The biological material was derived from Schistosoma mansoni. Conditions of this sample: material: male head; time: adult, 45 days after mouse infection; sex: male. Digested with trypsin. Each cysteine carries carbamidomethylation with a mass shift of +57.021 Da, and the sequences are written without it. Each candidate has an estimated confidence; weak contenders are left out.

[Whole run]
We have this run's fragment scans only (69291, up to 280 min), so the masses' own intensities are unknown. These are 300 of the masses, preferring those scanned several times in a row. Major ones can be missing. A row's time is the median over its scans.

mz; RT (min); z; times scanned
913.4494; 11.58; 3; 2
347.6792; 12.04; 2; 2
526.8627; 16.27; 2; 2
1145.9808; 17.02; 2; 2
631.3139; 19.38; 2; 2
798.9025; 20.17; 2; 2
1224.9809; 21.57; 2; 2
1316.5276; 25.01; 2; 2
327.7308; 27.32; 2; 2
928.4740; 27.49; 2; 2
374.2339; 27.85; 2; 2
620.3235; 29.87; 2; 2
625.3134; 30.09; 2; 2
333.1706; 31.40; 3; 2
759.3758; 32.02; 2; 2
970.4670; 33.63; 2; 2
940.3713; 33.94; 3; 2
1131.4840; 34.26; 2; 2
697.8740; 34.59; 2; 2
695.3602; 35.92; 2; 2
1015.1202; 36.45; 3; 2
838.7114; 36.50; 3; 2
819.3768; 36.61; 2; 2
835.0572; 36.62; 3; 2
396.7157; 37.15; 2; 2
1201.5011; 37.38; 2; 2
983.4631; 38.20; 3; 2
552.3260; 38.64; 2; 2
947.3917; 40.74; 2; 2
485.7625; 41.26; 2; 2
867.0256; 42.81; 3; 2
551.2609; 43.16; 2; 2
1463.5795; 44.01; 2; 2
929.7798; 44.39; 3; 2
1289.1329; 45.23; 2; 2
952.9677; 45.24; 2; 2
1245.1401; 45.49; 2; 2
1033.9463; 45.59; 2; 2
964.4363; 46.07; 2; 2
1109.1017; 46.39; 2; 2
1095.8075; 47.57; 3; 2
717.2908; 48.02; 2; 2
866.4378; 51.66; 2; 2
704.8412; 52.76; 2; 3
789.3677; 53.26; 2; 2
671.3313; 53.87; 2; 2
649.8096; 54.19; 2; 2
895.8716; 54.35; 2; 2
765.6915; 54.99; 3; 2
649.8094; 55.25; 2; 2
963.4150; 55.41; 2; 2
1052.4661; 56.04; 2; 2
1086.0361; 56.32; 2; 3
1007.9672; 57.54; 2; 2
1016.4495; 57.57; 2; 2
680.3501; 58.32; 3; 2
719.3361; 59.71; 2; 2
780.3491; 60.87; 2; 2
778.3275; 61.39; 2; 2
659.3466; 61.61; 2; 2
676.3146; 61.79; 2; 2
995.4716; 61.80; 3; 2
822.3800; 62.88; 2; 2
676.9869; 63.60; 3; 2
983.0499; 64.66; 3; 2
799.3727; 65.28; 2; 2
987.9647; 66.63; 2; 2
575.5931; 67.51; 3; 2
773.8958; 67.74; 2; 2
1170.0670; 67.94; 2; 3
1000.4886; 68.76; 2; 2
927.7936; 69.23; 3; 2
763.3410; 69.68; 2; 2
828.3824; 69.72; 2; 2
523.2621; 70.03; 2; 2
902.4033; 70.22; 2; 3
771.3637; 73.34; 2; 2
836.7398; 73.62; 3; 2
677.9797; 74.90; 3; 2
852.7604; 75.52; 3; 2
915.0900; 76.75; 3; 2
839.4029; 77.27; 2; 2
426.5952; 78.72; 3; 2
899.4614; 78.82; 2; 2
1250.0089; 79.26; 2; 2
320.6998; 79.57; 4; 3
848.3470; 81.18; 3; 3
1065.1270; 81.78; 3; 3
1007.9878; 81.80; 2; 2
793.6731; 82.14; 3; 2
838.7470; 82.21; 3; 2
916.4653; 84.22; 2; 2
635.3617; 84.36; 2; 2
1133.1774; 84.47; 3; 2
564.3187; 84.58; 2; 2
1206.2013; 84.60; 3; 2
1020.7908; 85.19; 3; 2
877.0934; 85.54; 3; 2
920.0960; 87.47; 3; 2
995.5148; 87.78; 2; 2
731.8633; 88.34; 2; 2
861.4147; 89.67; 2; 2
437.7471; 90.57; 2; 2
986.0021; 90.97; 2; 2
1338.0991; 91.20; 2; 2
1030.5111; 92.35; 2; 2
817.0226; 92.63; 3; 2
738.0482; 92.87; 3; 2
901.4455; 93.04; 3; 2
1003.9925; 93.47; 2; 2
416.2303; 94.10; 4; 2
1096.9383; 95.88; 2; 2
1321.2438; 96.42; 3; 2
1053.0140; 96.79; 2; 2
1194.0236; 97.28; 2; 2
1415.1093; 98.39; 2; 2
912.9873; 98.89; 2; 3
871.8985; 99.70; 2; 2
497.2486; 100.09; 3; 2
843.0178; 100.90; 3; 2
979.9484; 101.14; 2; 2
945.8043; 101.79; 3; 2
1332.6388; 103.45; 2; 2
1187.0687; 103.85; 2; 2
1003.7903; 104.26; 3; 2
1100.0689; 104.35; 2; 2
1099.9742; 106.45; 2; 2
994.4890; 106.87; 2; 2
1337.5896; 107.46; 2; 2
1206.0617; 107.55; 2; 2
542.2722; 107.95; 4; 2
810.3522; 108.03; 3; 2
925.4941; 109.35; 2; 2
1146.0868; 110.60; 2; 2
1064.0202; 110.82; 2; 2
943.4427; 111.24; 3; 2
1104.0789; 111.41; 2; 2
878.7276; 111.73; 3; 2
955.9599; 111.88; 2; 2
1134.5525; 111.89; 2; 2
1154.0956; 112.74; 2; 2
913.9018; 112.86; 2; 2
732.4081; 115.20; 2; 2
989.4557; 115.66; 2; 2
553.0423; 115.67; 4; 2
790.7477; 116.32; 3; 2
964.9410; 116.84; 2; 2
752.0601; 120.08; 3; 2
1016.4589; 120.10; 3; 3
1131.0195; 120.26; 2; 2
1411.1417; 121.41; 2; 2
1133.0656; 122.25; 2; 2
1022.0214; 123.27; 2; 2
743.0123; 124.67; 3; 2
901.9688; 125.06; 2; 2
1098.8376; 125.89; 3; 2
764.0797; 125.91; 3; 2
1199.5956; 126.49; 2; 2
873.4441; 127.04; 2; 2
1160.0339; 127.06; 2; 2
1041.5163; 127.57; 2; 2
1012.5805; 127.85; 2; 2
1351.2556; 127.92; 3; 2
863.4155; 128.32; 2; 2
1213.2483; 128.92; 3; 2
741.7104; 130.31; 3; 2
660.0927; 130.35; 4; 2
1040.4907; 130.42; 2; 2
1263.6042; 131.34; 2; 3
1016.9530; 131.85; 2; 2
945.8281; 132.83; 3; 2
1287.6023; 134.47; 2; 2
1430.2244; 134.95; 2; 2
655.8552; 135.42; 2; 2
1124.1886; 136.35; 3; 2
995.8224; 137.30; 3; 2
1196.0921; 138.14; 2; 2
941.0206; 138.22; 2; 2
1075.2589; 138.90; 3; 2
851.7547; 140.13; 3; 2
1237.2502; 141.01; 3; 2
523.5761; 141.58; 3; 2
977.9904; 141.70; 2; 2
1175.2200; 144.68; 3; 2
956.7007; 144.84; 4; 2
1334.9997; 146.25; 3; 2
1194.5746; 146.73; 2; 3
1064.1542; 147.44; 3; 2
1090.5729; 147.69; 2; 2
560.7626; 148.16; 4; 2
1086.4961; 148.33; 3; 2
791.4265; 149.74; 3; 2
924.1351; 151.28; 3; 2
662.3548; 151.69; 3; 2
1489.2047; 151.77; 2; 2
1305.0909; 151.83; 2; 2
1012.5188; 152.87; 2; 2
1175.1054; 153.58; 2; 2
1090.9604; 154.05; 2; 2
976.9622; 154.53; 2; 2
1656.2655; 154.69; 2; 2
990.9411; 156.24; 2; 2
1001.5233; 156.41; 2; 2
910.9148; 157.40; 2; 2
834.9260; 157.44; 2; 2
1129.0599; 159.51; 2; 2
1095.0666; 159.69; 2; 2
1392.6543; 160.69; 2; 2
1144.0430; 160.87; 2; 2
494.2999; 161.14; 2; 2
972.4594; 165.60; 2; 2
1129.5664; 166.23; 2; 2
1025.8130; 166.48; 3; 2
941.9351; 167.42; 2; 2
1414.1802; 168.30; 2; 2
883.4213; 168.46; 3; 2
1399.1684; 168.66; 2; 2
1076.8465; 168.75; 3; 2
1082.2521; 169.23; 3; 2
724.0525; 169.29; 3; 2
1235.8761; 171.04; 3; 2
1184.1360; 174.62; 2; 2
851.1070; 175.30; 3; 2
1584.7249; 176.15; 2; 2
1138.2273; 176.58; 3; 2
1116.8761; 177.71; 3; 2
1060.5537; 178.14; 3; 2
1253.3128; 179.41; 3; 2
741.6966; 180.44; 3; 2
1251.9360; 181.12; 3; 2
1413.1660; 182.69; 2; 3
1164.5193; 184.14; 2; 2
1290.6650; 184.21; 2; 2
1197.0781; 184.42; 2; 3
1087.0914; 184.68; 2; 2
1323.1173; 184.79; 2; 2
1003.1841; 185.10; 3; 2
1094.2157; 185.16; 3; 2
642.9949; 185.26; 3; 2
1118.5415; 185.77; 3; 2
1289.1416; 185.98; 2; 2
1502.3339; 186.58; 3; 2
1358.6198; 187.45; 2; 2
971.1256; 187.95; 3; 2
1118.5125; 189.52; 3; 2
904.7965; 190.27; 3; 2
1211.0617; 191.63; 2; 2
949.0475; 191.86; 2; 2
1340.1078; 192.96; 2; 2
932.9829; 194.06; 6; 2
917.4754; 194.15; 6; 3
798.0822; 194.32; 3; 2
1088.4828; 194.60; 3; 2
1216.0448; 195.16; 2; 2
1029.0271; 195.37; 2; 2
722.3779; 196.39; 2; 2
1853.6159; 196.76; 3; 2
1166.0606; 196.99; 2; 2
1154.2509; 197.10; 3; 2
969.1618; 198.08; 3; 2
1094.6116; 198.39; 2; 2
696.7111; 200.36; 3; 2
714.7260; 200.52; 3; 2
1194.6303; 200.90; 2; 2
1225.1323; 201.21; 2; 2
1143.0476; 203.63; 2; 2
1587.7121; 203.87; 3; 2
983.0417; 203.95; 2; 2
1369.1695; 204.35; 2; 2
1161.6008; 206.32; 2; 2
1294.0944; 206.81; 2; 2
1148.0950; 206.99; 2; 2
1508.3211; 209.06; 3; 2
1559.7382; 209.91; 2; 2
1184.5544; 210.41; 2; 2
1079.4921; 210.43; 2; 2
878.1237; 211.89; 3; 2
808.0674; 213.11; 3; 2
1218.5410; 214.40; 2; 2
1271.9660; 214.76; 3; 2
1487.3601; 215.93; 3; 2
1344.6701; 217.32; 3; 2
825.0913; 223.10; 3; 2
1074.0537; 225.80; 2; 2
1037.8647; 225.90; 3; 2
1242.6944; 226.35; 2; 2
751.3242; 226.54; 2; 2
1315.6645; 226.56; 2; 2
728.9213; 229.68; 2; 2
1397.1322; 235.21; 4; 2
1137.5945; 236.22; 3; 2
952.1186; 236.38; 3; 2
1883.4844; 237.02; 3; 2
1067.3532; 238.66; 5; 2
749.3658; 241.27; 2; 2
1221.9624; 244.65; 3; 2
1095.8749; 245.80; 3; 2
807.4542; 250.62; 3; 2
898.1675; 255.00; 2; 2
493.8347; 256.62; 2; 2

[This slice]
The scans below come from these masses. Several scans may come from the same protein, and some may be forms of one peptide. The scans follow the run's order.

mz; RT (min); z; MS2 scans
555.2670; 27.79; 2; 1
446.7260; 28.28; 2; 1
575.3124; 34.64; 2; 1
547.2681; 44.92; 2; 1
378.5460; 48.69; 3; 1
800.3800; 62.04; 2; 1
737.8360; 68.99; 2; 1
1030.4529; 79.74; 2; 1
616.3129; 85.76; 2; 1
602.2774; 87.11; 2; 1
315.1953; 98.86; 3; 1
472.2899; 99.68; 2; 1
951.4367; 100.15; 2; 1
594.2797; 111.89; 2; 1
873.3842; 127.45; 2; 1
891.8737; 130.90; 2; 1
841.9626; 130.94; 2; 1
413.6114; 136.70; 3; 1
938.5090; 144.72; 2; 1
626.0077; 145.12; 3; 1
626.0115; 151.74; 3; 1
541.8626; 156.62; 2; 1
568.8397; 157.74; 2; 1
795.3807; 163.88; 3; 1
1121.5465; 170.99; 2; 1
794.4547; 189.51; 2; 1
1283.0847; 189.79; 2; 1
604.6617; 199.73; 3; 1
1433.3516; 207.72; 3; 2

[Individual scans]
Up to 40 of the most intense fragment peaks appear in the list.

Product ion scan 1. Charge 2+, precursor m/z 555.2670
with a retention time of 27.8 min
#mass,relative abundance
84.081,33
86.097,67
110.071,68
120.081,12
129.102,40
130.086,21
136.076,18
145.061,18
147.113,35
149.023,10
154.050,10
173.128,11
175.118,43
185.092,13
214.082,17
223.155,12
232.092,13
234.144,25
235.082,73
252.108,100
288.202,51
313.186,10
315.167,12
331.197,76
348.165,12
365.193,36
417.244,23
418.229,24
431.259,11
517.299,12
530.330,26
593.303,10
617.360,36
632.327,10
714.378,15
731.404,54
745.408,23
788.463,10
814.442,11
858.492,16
What each peak is: L/I immonium (86.097), b2+ (145.061), y1+ (175.118), b3-H2O+ (214.082), b3+ (232.092), y2+ (288.202), internal-NSI (315.167), y3+ (417.244), y4+ (530.330), y5+ (617.360), y6-NH3+ (714.378), y6+ (731.404), y7-CH4SO+ (814.442)
Interpretation: SGSM[Oxidation]NSIELR
Estimated confidence: 0.99
Probably co-isolated: NHIIDVSPSK (2+, m/z 555.30): y1+ (147.113), y2+ (234.144), b2+ (252.108), y3+ (331.197), b3+ (365.193), y4+ (418.229), y5+ (517.299), b5+ (593.303), y6+ (632.327), y7+ (745.408), y8+ (858.492)

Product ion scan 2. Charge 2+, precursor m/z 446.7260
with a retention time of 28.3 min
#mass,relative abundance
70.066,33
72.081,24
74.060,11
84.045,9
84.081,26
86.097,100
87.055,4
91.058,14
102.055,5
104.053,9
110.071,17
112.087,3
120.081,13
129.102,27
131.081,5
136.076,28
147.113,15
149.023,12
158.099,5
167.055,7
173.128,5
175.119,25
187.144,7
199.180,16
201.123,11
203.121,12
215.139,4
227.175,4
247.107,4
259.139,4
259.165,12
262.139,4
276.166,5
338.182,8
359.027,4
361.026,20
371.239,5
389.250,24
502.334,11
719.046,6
What each peak is: V immonium (72.081), T immonium (74.060), K-NH3 immonium (84.081), L/I immonium (86.097), M immonium (104.053), y1-H2O+ (129.102), y1+ (147.113), a2+ (203.121), y2+ (262.139)
Interpretation: MVLDTADK
Estimated confidence: 0.85
Next best: something else, 0.15

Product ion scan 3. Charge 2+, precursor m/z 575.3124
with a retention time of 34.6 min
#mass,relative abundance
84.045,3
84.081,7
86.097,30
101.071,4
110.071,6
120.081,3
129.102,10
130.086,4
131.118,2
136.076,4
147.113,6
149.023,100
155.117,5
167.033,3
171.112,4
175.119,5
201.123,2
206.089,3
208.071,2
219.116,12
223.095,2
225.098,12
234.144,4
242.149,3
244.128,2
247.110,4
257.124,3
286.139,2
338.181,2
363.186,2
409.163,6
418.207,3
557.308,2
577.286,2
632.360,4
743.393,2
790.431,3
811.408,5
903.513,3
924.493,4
What each peak is: K-NH3 immonium (84.081), L/I immonium (86.097), y1-H2O+ (129.102), y1-NH3+ (130.086), y1+ (147.113), a2+ (219.116), b2+ (247.110), y7+ (790.431), y8+ (903.513)
Interpretation: M[Oxidation]VLDTADKLK
Estimated confidence: 0.90

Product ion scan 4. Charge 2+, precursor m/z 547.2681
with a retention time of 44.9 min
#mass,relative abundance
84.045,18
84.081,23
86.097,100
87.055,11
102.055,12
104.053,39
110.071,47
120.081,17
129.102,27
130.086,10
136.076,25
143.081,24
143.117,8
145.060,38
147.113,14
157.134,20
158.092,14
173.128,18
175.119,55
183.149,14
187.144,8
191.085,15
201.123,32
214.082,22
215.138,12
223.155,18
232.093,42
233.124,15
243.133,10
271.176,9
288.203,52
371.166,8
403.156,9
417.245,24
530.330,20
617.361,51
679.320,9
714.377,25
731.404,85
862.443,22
Relative to scan 1, this peptide measures about 16.00 Da lighter. Recurring here: scan 1's b2+, b3+, y1+, y2+, y3+, y4+, y5+ and y6+.
What each peak is: E-H2O immonium (84.045), L/I immonium (86.097), N immonium (87.055), E immonium (102.055), M immonium (104.053), b2+ (145.060), y1-NH3+ (158.092), internal-SI-CO (173.128), y1+ (175.119), internal-SI (201.123), b3-H2O+ (214.082), internal-IE-CO (215.138), b3+ (232.093), internal-IE (243.133), y2-NH3+ (271.176), y2+ (288.203), y3+ (417.245), y4+ (530.330), y5+ (617.361), y6-NH3+ (714.377), y6+ (731.404), y7+ (862.443)
Interpretation: SGSMNSIELR
Estimated confidence: 0.99

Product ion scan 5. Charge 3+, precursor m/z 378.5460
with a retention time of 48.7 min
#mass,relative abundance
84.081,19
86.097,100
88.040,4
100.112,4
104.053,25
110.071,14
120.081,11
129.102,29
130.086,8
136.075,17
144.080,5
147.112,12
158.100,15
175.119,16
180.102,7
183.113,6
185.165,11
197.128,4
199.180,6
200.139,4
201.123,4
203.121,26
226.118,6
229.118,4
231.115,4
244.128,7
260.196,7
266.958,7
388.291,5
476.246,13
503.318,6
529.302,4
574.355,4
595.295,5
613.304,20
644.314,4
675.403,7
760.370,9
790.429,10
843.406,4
Compared with scan 3, this peptide measures about 15.99 Da lighter. The peaks in common include scan 3's y1+ and y7+. Moved by the same mass: scan 3's b2+ to 231.115.
What each peak is: K-NH3 immonium (84.081), L/I immonium (86.097), D immonium (88.040), M immonium (104.053), y1-H2O+ (129.102), y1-NH3+ (130.086), y1+ (147.112), internal-LD-CO (201.123), a2+ (203.121), internal-LD (229.118), b2+ (231.115), internal-DK (244.128), y2+ (260.196), y3+ (388.291), y4+ (503.318), y5+ (574.355), b6-H2O+ (613.304), y6+ (675.403), y7+ (790.429)
Interpretation: MVLDTADKLK
Estimated confidence: 0.99

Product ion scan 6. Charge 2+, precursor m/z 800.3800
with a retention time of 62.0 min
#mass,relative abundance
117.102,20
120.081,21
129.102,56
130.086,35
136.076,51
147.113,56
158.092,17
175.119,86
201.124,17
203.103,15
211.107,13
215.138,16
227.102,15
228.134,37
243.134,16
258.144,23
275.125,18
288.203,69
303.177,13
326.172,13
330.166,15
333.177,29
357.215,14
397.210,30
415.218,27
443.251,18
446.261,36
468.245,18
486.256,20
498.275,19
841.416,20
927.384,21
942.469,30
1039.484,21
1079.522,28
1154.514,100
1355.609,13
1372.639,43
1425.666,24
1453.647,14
What each peak is: F immonium (120.081), y1-H2O+ (129.102), y1-NH3+ (130.086), Y immonium (136.076), y1+ (147.113), b2-NH3+ (211.107), b2+ (228.134), y2-H2O+ (258.144), y3+ (333.177), y4+ (446.261), b8+ (1039.484), b9+ (1154.514), y11-NH3+ (1355.609), y11+ (1372.639), a12+ (1425.666), b12+ (1453.647)
Interpretation: VQTYFREDDLGEK
Estimated confidence: 0.90

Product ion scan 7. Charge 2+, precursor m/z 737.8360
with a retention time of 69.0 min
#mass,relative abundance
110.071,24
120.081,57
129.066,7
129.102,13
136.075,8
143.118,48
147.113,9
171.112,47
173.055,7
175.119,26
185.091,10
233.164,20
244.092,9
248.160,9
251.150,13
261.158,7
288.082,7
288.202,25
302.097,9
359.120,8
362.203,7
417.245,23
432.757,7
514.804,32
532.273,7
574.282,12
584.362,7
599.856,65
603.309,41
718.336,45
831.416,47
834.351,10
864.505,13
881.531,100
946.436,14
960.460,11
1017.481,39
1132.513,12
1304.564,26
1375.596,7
What each peak is: internal-AG (129.066), a2+ (143.118), b2+ (171.112), internal-GD (173.055), y1+ (175.119), internal-AGD (244.092), internal-GDD (288.082), y2+ (288.202), internal-DGE (302.097), internal-AGDD (359.120), y3+ (417.245), y4+ (532.273), y5+ (603.309), y6+ (718.336), y7+ (831.416), y8+ (960.460), y9+ (1017.481), y10+ (1132.513), y12+ (1304.564), y13+ (1375.596)
Interpretation: VAGDDGEIDADELR
Estimated confidence: 0.99

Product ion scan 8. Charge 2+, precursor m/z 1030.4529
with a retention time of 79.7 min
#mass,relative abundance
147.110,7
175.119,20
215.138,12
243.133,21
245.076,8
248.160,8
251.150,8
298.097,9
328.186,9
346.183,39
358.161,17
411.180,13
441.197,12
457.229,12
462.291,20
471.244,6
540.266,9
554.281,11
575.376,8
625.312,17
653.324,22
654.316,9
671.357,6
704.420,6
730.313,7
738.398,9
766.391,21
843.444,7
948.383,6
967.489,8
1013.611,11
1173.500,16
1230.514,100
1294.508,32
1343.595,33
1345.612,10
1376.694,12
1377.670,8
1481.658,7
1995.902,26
What each peak is: y1+ (175.119), a2+ (215.138), b2+ (243.133), y3+ (346.183), internal-ICH (411.180), a6+ (738.398), b6+ (766.391), y9-CH4SO+ (948.383), y11-CH4SO+ (1173.500), y12-CH4SO+ (1230.514), y12+ (1294.508), y13-CH4SO+ (1343.595)
Interpretation: LEICHLGPQSM[Oxidation]GEMDGNR
Estimated confidence: 0.40
Next best: LEICHLGPQSMGEM[Oxidation]DGNR, 0.20; something else, 0.40
The peaks do not settle the modification site.

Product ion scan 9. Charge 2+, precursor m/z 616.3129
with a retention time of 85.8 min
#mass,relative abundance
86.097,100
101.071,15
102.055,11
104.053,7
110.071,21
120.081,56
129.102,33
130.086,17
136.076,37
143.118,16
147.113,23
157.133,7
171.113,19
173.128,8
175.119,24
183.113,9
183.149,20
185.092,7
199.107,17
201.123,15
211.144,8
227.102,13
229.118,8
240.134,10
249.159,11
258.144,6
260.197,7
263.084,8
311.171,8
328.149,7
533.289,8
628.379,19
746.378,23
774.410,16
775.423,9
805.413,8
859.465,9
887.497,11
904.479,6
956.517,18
What each peak is: L/I immonium (86.097), E immonium (102.055), M immonium (104.053), y1-H2O+ (129.102), y1-NH3+ (130.086), y1+ (147.113), a2+ (171.113), b2+ (199.107), y2+ (260.197), b3+ (328.149), y7+ (805.413), y8+ (904.479)
Interpretation: TPEVGDEMLLK
Estimated confidence: 0.99

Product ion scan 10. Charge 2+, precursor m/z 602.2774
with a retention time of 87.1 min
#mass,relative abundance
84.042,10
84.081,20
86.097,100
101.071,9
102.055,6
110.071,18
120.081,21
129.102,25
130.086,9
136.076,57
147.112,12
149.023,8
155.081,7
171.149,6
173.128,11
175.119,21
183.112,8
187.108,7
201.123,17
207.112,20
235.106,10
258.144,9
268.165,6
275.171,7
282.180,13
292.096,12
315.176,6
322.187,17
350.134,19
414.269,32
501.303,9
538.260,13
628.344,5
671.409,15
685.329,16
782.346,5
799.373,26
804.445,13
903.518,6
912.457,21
What each peak is: L/I immonium (86.097), E immonium (102.055), F immonium (120.081), y1+ (175.119), b3+ (292.096), y2+ (322.187), y4+ (538.260), y5+ (685.329), y6-NH3+ (782.346), y6+ (799.373), y7+ (912.457)
Interpretation: SGM[Oxidation]LNFSEFR
Estimated confidence: 0.99
Probably co-isolated: YADAIGLSPGLK (2+, m/z 602.83): y1+ (147.112), b2+ (235.106), b3+ (350.134), y4+ (414.269), y5+ (501.303), y7+ (671.409)

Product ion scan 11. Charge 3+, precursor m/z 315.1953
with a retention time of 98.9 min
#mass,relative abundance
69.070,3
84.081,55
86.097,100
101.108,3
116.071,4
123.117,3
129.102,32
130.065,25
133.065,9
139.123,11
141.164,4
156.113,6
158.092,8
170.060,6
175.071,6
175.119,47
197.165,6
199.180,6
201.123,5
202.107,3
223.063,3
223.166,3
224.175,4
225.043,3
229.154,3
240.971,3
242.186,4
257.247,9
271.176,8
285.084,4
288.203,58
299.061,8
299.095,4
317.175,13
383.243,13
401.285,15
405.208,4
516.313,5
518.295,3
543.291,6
What each peak is: K-NH3 immonium (84.081), L/I immonium (86.097), a1+ (101.108), y1-NH3+ (158.092), y1+ (175.119), b2-H2O+ (224.175), b2+ (242.186), y2-NH3+ (271.176), y2+ (288.203), y3+ (401.285), y4+ (516.313), b4+ (543.291)
Interpretation: KLWDLLR
Estimated confidence: 0.99

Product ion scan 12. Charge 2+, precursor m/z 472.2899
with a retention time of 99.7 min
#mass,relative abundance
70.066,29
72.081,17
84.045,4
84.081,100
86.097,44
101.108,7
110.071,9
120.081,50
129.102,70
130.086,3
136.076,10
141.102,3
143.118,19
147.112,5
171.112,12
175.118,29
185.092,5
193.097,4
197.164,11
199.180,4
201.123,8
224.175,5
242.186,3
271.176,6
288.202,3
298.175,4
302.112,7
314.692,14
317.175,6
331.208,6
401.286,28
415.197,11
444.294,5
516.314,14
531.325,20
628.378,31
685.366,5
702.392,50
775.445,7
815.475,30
The same neutral mass as scan 11, at another charge. The peaks in common include that scan's b2+, y1+, y2+, y3+ and y4+.
What each peak is: K-NH3 immonium (84.081), L/I immonium (86.097), a1+ (101.108), y1+ (175.118), b2-H2O+ (224.175), b2+ (242.186), y2-NH3+ (271.176), y2+ (288.202), y3+ (401.286), internal-LWD (415.197), y4+ (516.314), y5-NH3+ (685.366), y5+ (702.392), y6+ (815.475)
Interpretation: KLWDLLR
Estimated confidence: 0.99

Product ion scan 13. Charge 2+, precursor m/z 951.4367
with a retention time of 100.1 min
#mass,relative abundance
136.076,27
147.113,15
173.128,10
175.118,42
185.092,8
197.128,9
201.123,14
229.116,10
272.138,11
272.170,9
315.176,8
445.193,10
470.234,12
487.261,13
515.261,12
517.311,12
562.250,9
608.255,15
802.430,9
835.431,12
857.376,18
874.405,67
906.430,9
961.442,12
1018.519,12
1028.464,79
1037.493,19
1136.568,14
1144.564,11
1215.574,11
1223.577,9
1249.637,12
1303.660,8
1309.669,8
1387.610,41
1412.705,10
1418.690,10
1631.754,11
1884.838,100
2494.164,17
What each peak is: Y immonium (136.076), y1+ (175.118), internal-VP (197.128), b2+ (272.138), a5+ (487.261), b5+ (515.261), b8-NH3+ (857.376), b8+ (874.405), b9+ (961.442), y8+ (1028.464), b11+ (1223.577), y11+ (1387.610)
Interpretation: RDGSVPFDSYVICCAR
Estimated confidence: 0.90

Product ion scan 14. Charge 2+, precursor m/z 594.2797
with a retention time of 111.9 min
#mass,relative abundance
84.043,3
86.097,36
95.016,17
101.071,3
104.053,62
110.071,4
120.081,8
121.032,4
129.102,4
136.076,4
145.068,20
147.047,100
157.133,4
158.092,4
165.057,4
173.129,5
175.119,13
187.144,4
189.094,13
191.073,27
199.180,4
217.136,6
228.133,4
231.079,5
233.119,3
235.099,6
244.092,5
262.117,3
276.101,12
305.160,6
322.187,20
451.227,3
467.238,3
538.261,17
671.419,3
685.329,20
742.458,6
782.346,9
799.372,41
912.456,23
Relative to scan 10, this peptide measures about 16.00 Da lighter. Recurring here: that scan's y1+, y2+, y4+, y5+, y6+ and y7+. Moved by the same mass: scan 10's b3+ to 276.101.
What each peak is: E-H2O immonium (84.043), L/I immonium (86.097), M immonium (104.053), F immonium (120.081), y1-NH3+ (158.092), y1+ (175.119), internal-LN (228.133), internal-NF (262.117), b3+ (276.101), y2-NH3+ (305.160), y2+ (322.187), y3+ (451.227), y4+ (538.261), y5+ (685.329), y6-NH3+ (782.346), y6+ (799.372), y7+ (912.456)
Interpretation: SGMLNFSEFR
Estimated confidence: 0.99

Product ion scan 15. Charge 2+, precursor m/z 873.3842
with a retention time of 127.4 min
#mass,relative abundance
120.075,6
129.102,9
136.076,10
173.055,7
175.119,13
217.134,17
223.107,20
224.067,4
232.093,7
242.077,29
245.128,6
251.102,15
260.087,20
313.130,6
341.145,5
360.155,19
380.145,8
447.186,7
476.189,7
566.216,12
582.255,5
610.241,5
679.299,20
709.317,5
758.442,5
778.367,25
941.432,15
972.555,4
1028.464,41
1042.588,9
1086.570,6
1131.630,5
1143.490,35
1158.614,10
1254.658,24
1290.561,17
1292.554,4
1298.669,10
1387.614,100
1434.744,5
Relative to scan 13, the neutral mass is about 156.11 Da lighter. The peaks in common include that scan's y1+, y8+ and y11+.
What each peak is: Y immonium (136.076), b2+ (173.055), y1+ (175.119), internal-PF-CO (217.134), internal-SY-CO (223.107), a3+ (232.093), b3-H2O+ (242.077), internal-PF (245.128), internal-SY (251.102), b3+ (260.087), b4-H2O+ (341.145), internal-PFD (360.155), internal-PFDS (447.186), y4+ (566.216), y5+ (679.299), internal-PFDSYV (709.317), y6+ (778.367), y7+ (941.432), y8+ (1028.464), y9+ (1143.490), y10+ (1290.561), y11+ (1387.614)
Interpretation: DGSVPFDSYVICCAR
Estimated confidence: 0.99

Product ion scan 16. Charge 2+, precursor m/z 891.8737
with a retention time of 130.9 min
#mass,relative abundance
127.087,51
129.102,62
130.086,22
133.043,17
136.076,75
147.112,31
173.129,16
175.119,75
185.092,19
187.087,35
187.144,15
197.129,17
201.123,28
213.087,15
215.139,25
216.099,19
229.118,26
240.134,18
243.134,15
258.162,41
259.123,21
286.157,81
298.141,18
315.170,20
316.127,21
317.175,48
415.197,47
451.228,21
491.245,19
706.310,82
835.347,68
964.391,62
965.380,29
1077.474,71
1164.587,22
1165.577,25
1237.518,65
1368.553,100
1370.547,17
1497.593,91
What each peak is: C(cam) immonium (133.043), y1+ (175.119), internal-IE-CO (215.139), internal-IE (243.134), a2+ (258.162), b2+ (286.157), internal-WE (316.127), b3+ (415.197), y5+ (706.310), y6+ (835.347), y7+ (964.391), y8+ (1077.474), y9+ (1237.518), y10+ (1368.553), y11+ (1497.593)
Interpretation: VWEMCIEEGCWQR
Estimated confidence: 0.99

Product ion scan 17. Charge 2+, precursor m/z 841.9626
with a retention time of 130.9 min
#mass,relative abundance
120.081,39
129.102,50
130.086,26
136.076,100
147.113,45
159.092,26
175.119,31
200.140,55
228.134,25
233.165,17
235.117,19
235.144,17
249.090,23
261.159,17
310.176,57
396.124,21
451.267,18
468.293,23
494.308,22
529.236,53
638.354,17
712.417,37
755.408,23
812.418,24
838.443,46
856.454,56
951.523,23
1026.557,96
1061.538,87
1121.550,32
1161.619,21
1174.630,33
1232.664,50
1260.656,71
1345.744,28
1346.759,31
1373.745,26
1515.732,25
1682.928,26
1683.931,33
What each peak is: y1-H2O+ (129.102), y1-NH3+ (130.086), Y immonium (136.076), y1+ (147.113), y2+ (310.176), b5+ (529.236), b7+ (755.408), b8-H2O+ (838.443), b8+ (856.454), b9-H2O+ (951.523), b10+ (1026.557), a12+ (1232.664), b12+ (1260.656), a13+ (1345.744), a13+ 13C (1346.759), b13+ (1373.745)
Interpretation: REGADLLTIGYAIYK
Estimated confidence: 0.99

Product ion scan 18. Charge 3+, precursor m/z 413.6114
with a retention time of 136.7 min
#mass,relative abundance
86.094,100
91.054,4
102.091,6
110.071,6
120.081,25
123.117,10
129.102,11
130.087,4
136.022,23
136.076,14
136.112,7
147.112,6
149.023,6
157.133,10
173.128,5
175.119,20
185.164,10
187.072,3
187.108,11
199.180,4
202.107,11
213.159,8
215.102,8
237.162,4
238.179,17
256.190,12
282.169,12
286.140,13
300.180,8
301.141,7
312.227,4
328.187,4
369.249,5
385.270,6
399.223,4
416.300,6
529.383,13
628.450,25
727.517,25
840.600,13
What each peak is: L/I immonium (86.094), a2+ (157.133), y1+ (175.119), internal-VL-CO (185.164), internal-AD (187.072), internal-DV-CO (187.108), internal-VL (213.159), internal-DV (215.102), internal-ADV (286.140), internal-VLV (312.227), internal-DVL (328.187), b4+ (399.223), y3+ (416.300), y4+ (529.383), y5+ (628.450), y6+ (727.517), y7+ (840.600)
Interpretation: IADVLVVLLKR
Estimated confidence: 0.99

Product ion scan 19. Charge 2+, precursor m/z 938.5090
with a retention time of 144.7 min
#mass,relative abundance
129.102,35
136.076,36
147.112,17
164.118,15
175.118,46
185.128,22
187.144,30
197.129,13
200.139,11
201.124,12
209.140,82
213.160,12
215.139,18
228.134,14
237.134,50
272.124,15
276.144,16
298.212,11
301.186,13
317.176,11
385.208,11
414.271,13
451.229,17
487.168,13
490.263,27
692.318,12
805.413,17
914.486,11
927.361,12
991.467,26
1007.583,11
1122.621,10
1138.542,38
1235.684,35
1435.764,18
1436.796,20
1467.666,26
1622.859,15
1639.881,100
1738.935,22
What each peak is: y1+ (175.118), internal-TL-CO (187.144), internal-TL-H2O (197.129), internal-IN-CO (200.139), internal-SI (201.124), a2+ (209.140), internal-LV (213.160), internal-TL (215.139), internal-IN (228.134), b2+ (237.134), b3-H2O+ (276.144), y9+ (1007.583), y11+ (1235.684), y13+ (1435.764), y15-NH3+ (1622.859), y15+ (1639.881), y16+ (1738.935)
Interpretation: HVGFSINNATFSTLVLR
Estimated confidence: 0.90

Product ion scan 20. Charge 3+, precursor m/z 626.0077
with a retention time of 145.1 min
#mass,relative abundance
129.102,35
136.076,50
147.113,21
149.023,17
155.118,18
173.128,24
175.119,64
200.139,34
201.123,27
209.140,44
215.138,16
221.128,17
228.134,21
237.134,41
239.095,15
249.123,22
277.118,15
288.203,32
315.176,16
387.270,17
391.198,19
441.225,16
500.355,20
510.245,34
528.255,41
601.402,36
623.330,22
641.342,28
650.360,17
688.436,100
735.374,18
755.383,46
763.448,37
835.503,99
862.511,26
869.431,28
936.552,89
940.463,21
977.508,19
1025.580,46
What each peak is: internal-SI-CO (173.128), y1+ (175.119), internal-IN-CO (200.139), internal-SI (201.123), a2+ (209.140), internal-TL (215.138), internal-TF-CO (221.128), internal-IN (228.134), b2+ (237.134), internal-TF (249.123), y2+ (288.203), y3+ (387.270), internal-VGFS (391.198), b4+ (441.225), y4+ (500.355), b5-H2O+ (510.245), b5+ (528.255), y5+ (601.402), b6-H2O+ (623.330), b6+ (641.342), y6+ (688.436), b7+ (755.383), y7+ (835.503), b8+ (869.431), y8+ (936.552), b9+ (940.463)
Interpretation: HVGFSINNATFSTLVLR
Estimated confidence: 0.99

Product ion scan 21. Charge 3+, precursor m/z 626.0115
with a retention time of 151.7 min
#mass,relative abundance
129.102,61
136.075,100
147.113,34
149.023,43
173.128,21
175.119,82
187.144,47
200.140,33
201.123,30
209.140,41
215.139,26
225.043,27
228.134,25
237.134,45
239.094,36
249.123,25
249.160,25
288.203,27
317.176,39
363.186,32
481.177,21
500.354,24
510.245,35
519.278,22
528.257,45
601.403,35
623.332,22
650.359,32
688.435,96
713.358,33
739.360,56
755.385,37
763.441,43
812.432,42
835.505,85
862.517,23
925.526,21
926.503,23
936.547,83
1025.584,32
The same precursor as scan 20, but 7 min later. Shared peaks include that scan's b7+, y1+, y2+, y4+, y5+, y6+, y7+ and y8+.
What each peak is: internal-SI-CO (173.128), y1+ (175.119), internal-TL-CO (187.144), internal-IN-CO (200.140), internal-SI (201.123), a2+ (209.140), internal-TL (215.139), internal-IN (228.134), b2+ (237.134), internal-TF (249.123), y2+ (288.203), y4+ (500.354), b5-H2O+ (510.245), b5+ (528.257), y5+ (601.403), b6-H2O+ (623.332), y6+ (688.435), b7+ (755.385), y7+ (835.505), y8+ (936.547)
Interpretation: HVGFSINNATFSTLVLR
Estimated confidence: 0.90

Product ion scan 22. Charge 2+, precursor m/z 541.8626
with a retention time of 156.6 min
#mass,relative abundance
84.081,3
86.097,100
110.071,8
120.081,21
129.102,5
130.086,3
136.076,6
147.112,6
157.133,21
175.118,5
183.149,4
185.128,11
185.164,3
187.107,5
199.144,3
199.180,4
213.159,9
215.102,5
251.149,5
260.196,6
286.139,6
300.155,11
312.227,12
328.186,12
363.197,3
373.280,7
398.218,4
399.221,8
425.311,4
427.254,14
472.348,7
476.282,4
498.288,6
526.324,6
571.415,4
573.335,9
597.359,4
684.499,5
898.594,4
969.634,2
Compared with scan 18, this peptide measures about 156.10 Da lighter. Recurring here: that scan's b4+. Shifted by that mass: scan 18's y3+ to 260.196 (y2+ here), y4+ to 373.280 (y3+ here), y5+ to 472.348 (y4+ here), y6+ to 571.415 (y5+ here), y7+ to 684.499 (y6+ here).
What each peak is: K-NH3 immonium (84.081), L/I immonium (86.097), y1-H2O+ (129.102), y1-NH3+ (130.086), y1+ (147.112), a2+ (157.133), b2+ (185.128), internal-VL-CO (185.164), internal-DV-CO (187.107), internal-VV (199.144), internal-VL (213.159), internal-DV (215.102), y2+ (260.196), internal-ADV (286.139), b3+ (300.155), internal-VLV (312.227), internal-DVL (328.186), y3+ (373.280), b4+ (399.221), internal-LVVL (425.311), internal-DVLV (427.254), y4+ (472.348), y5+ (571.415), y6+ (684.499), y8+ (898.594), y9+ (969.634)
Interpretation: IADVLVVLLK
Estimated confidence: 0.99

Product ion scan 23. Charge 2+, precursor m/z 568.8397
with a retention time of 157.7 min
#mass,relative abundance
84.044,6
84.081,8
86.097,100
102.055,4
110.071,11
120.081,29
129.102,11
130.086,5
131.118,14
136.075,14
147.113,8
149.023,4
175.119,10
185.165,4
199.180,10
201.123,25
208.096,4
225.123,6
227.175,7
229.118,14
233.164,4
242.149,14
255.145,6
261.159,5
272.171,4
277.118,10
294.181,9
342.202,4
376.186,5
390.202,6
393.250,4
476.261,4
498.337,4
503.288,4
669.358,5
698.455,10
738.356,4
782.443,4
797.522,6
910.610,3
What each peak is: E-H2O immonium (84.044), K-NH3 immonium (84.081), L/I immonium (86.097), E immonium (102.055), F immonium (120.081), y1-H2O+ (129.102), y1-NH3+ (130.086), y1+ (147.113), internal-IL-CO (199.180), internal-EV-CO (201.123), b2-NH3+ (225.123), internal-IL (227.175), internal-EV (229.118), internal-LF-CO (233.164), b2+ (242.149), internal-LF (261.159), internal-FE (277.118), y2+ (294.181), internal-FEV (376.186), internal-LFE (390.202), y3+ (393.250), y8-H2O++ (503.288), y5+ (669.358), y6+ (782.443)
Interpretation: LQILFEVFK
Estimated confidence: 0.99

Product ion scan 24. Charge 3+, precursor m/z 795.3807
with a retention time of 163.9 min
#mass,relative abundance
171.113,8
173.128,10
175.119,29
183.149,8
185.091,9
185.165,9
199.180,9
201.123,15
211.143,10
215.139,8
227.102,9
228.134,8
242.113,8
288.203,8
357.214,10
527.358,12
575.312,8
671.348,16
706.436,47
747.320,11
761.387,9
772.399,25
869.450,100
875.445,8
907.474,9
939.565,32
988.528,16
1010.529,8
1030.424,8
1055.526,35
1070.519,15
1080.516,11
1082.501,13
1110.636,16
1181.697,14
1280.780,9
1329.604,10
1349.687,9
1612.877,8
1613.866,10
What each peak is: y1+ (175.119), y2+ (288.203), y5+ (671.348), b6+ (747.320), y6+ (772.399), y7+ (869.450), y8+ (1055.526), b11+ (1329.604)
Interpretation: GFNYHQGPEWLWPTGYYLR
Estimated confidence: 0.90

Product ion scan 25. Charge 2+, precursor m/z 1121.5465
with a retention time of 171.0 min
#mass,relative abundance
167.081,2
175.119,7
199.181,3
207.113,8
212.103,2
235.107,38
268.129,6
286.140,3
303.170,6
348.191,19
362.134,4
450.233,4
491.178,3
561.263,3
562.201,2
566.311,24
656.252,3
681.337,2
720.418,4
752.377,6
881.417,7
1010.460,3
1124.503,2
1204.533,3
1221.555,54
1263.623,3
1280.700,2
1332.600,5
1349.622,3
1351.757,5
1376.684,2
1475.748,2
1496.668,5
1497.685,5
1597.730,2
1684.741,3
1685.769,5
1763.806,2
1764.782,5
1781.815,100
What each peak is: y1+ (175.119), a2+ (207.113), internal-PN (212.103), b2+ (235.107), internal-PST-H2O (268.129), internal-PST (286.140), b3+ (348.191), internal-PSTFQ (561.263), y4+ (566.311), internal-PNEEAD (656.252), y5+ (681.337), y6+ (752.377), y7+ (881.417), y8+ (1010.460), y9+ (1124.503), y10-NH3+ (1204.533), y10+ (1221.555), y11+ (1349.622), y13+ (1597.730), y15-H2O+ (1763.806), y15-NH3+ (1764.782), y15+ (1781.815)
Interpretation: YAIIPSTFQPNEEADFMLR
Estimated confidence: 0.99

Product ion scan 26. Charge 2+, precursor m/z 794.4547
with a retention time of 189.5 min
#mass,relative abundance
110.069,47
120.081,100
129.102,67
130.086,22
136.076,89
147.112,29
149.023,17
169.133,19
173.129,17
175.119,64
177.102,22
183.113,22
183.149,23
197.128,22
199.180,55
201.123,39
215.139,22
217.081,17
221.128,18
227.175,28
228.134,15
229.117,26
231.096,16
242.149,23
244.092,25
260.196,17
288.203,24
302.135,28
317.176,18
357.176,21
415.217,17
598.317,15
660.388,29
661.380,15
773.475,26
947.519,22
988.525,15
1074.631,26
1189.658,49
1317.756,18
What each peak is: y1-H2O+ (129.102), y1-NH3+ (130.086), y1+ (147.112), a2+ (199.180), b2+ (227.175), y2+ (260.196), y8+ (947.519)
Interpretation: LITEAIIQMSDILK
Estimated confidence: 0.90

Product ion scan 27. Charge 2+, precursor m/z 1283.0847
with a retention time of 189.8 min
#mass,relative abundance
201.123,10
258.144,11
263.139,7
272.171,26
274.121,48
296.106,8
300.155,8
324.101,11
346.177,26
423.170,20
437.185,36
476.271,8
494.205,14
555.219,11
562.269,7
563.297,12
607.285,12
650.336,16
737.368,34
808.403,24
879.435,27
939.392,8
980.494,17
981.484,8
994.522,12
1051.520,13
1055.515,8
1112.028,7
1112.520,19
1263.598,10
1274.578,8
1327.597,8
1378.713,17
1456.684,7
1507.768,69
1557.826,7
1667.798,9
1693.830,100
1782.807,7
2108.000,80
Compared with scan 7, the neutral mass is about 1090.50 Da heavier. Shifted by that mass: that scan's y2+ to 1378.713 (y11+ here), y3+ to 1507.768 (y12+ here), y5+ to 1693.830 (y14+ here), y9+ to 2108.000 (y18+ here).
What each peak is: internal-GEI (300.155), y8+ (994.522), y19++ (1112.028), precursor-NH3++ (1274.578), y11+ (1378.713), b14+ (1456.684), y12+ (1507.768), y14+ (1693.830), y18+ (2108.000)
Interpretation: VAGDDGEIDADELRDILNCAFTR
Estimated confidence: 0.90

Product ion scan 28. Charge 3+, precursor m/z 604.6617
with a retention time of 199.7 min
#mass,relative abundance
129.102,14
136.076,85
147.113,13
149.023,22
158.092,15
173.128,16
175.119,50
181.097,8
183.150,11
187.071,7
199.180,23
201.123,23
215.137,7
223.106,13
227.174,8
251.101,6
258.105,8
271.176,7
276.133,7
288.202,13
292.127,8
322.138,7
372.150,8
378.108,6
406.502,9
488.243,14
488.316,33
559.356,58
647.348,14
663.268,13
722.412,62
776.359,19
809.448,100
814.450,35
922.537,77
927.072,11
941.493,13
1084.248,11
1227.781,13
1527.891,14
What each peak is: Y immonium (136.076), y1-NH3+ (158.092), internal-LS-CO (173.128), y1+ (175.119), internal-DA (187.071), internal-II-CO (199.180), internal-LS (201.123), internal-SY-CO (223.106), internal-II (227.174), internal-SY (251.101), internal-DAA (258.105), y2-NH3+ (271.176), y2+ (288.202), b2+ (292.127), internal-SYA (322.138), internal-DAAN (372.150), y4+ (488.316), y5+ (559.356), b6+ (663.268), y6+ (722.412), b7+ (776.359), y7+ (809.448), y8+ (922.537)
Interpretation: YQDAANIILSYASLLR at M+1
Estimated confidence: 0.99

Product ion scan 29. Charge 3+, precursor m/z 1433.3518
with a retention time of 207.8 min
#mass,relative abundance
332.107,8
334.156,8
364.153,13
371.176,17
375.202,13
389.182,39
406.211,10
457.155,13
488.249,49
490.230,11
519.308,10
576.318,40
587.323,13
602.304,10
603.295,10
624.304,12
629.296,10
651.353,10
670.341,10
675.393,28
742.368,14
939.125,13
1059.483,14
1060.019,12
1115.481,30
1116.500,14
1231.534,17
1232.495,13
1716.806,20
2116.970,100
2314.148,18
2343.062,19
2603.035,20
What each peak is: internal-FW (334.156), internal-DTF (364.153), b3+ (375.202), y3-NH3+ (389.182), y3+ (406.211), internal-EDPD (457.155), internal-PQYV (488.249), b4+ (490.230), y5+ (576.318), y6+ (675.393), y20++ (1116.500), y19+ (2116.970), y21-H2O+ (2343.062)
Interpretation: NFLDTFWINPQYVVTVEDPDEDDDENKGTLIVGLMQK
Estimated confidence: 0.60
Next best: something else, 0.40

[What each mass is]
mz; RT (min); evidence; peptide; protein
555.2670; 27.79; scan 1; SGSM[Oxidation]NSIELR; Family C2 unassigned peptidase (C02 family) (A0A3Q0KJ03)
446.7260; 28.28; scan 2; MVLDTADK; Uncharacterized protein (A0A3Q0KJH5)
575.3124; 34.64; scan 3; M[Oxidation]VLDTADKLK; Uncharacterized protein (A0A3Q0KJH5)
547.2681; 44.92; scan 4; SGSMNSIELR; Family C2 unassigned peptidase (C02 family) (A0A3Q0KJ03)
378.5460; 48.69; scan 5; MVLDTADKLK; Uncharacterized protein (A0A3Q0KJH5)
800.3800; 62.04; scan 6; VQTYFREDDLGEK; Uncharacterized protein (A0A3Q0KJH5)
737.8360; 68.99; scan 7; VAGDDGEIDADELR; Family C2 unassigned peptidase (C02 family) (A0A3Q0KJ03)
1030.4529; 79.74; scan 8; LEICHLGPQSM[Oxidation]GEMDGNR (only a guess); Family C2 unassigned peptidase (C02 family) (A0A3Q0KJ03), if the peptide is right
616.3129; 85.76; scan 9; TPEVGDEMLLK; Uncharacterized protein (A0A3Q0KJH5)
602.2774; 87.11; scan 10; SGM[Oxidation]LNFSEFR; Family C2 unassigned peptidase (C02 family) (A0A3Q0KJ03)
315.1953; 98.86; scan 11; KLWDLLR; Family C2 unassigned peptidase (C02 family) (A0A3Q0KJ03)
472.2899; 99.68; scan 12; KLWDLLR; Family C2 unassigned peptidase (C02 family) (A0A3Q0KJ03)
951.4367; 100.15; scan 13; RDGSVPFDSYVICCAR; Family C2 unassigned peptidase (C02 family) (A0A3Q0KJ03)
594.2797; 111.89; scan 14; SGMLNFSEFR; Family C2 unassigned peptidase (C02 family) (A0A3Q0KJ03)
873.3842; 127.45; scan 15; DGSVPFDSYVICCAR; Family C2 unassigned peptidase (C02 family) (A0A3Q0KJ03)
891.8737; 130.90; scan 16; VWEMCIEEGCWQR; Family C2 unassigned peptidase (C02 family) (A0A3Q0KJ03)
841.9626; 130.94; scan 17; REGADLLTIGYAIYK; Family C2 unassigned peptidase (C02 family) (A0A3Q0KJ03)
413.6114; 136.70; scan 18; IADVLVVLLKR; Uncharacterized protein (A0A3Q0KJH5)
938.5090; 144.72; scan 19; HVGFSINNATFSTLVLR; Family C2 unassigned peptidase (C02 family) (A0A3Q0KJ03)
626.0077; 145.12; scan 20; HVGFSINNATFSTLVLR; Family C2 unassigned peptidase (C02 family) (A0A3Q0KJ03)
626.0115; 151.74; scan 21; HVGFSINNATFSTLVLR; Family C2 unassigned peptidase (C02 family) (A0A3Q0KJ03)
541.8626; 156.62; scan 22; IADVLVVLLK; Uncharacterized protein (A0A3Q0KJH5)
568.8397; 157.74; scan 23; LQILFEVFK; Family C2 unassigned peptidase (C02 family) (A0A3Q0KJ03)
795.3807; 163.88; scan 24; GFNYHQGPEWLWPTGYYLR; Glycogen debranching enzyme (A0A3Q0KC14)
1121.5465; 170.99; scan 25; YAIIPSTFQPNEEADFMLR; Family C2 unassigned peptidase (C02 family) (A0A3Q0KJ03)
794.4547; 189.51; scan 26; LITEAIIQMSDILK; Glycogen debranching enzyme (A0A3Q0KC14)
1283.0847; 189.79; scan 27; VAGDDGEIDADELRDILNCAFTR; Family C2 unassigned peptidase (C02 family) (A0A3Q0KJ03)
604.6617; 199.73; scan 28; YQDAANIILSYASLLR at M+1; Glycogen debranching enzyme (A0A3Q0KC14)
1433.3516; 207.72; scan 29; NFLDTFWINPQYVVTVEDPDEDDDENKGTLIVGLMQK (uncertain); Family C2 unassigned peptidase (C02 family) (A0A3Q0KJ03), if the peptide is right

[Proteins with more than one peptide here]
- Scans 1, 4, 7, 10, 11, 12, 13, 14, 15, 16, 17, 19, 20, 21, 23, 25 and 27: 12 peptides of Family C2 unassigned peptidase (C02 family) (A0A3Q0KJ03). These scans cover residues 433-445, 497-511, 554-572, 621-643, 667-683, 697-706, 711-727 and 731-755 of its 779 residues. Scans 8 and 29 may belong here too.
- Scans 2, 3, 5, 6, 9, 18 and 22: 6 peptides of Uncharacterized protein (A0A3Q0KJH5). These scans cover residues 21-31, 33-42 and 56-79 of its 94 residues.
- Scans 24, 26 and 28: 3 peptides of Glycogen debranching enzyme (A0A3Q0KC14). These scans cover residues 1035-1048, 1207-1222 and 1549-1567 of its 1652 residues.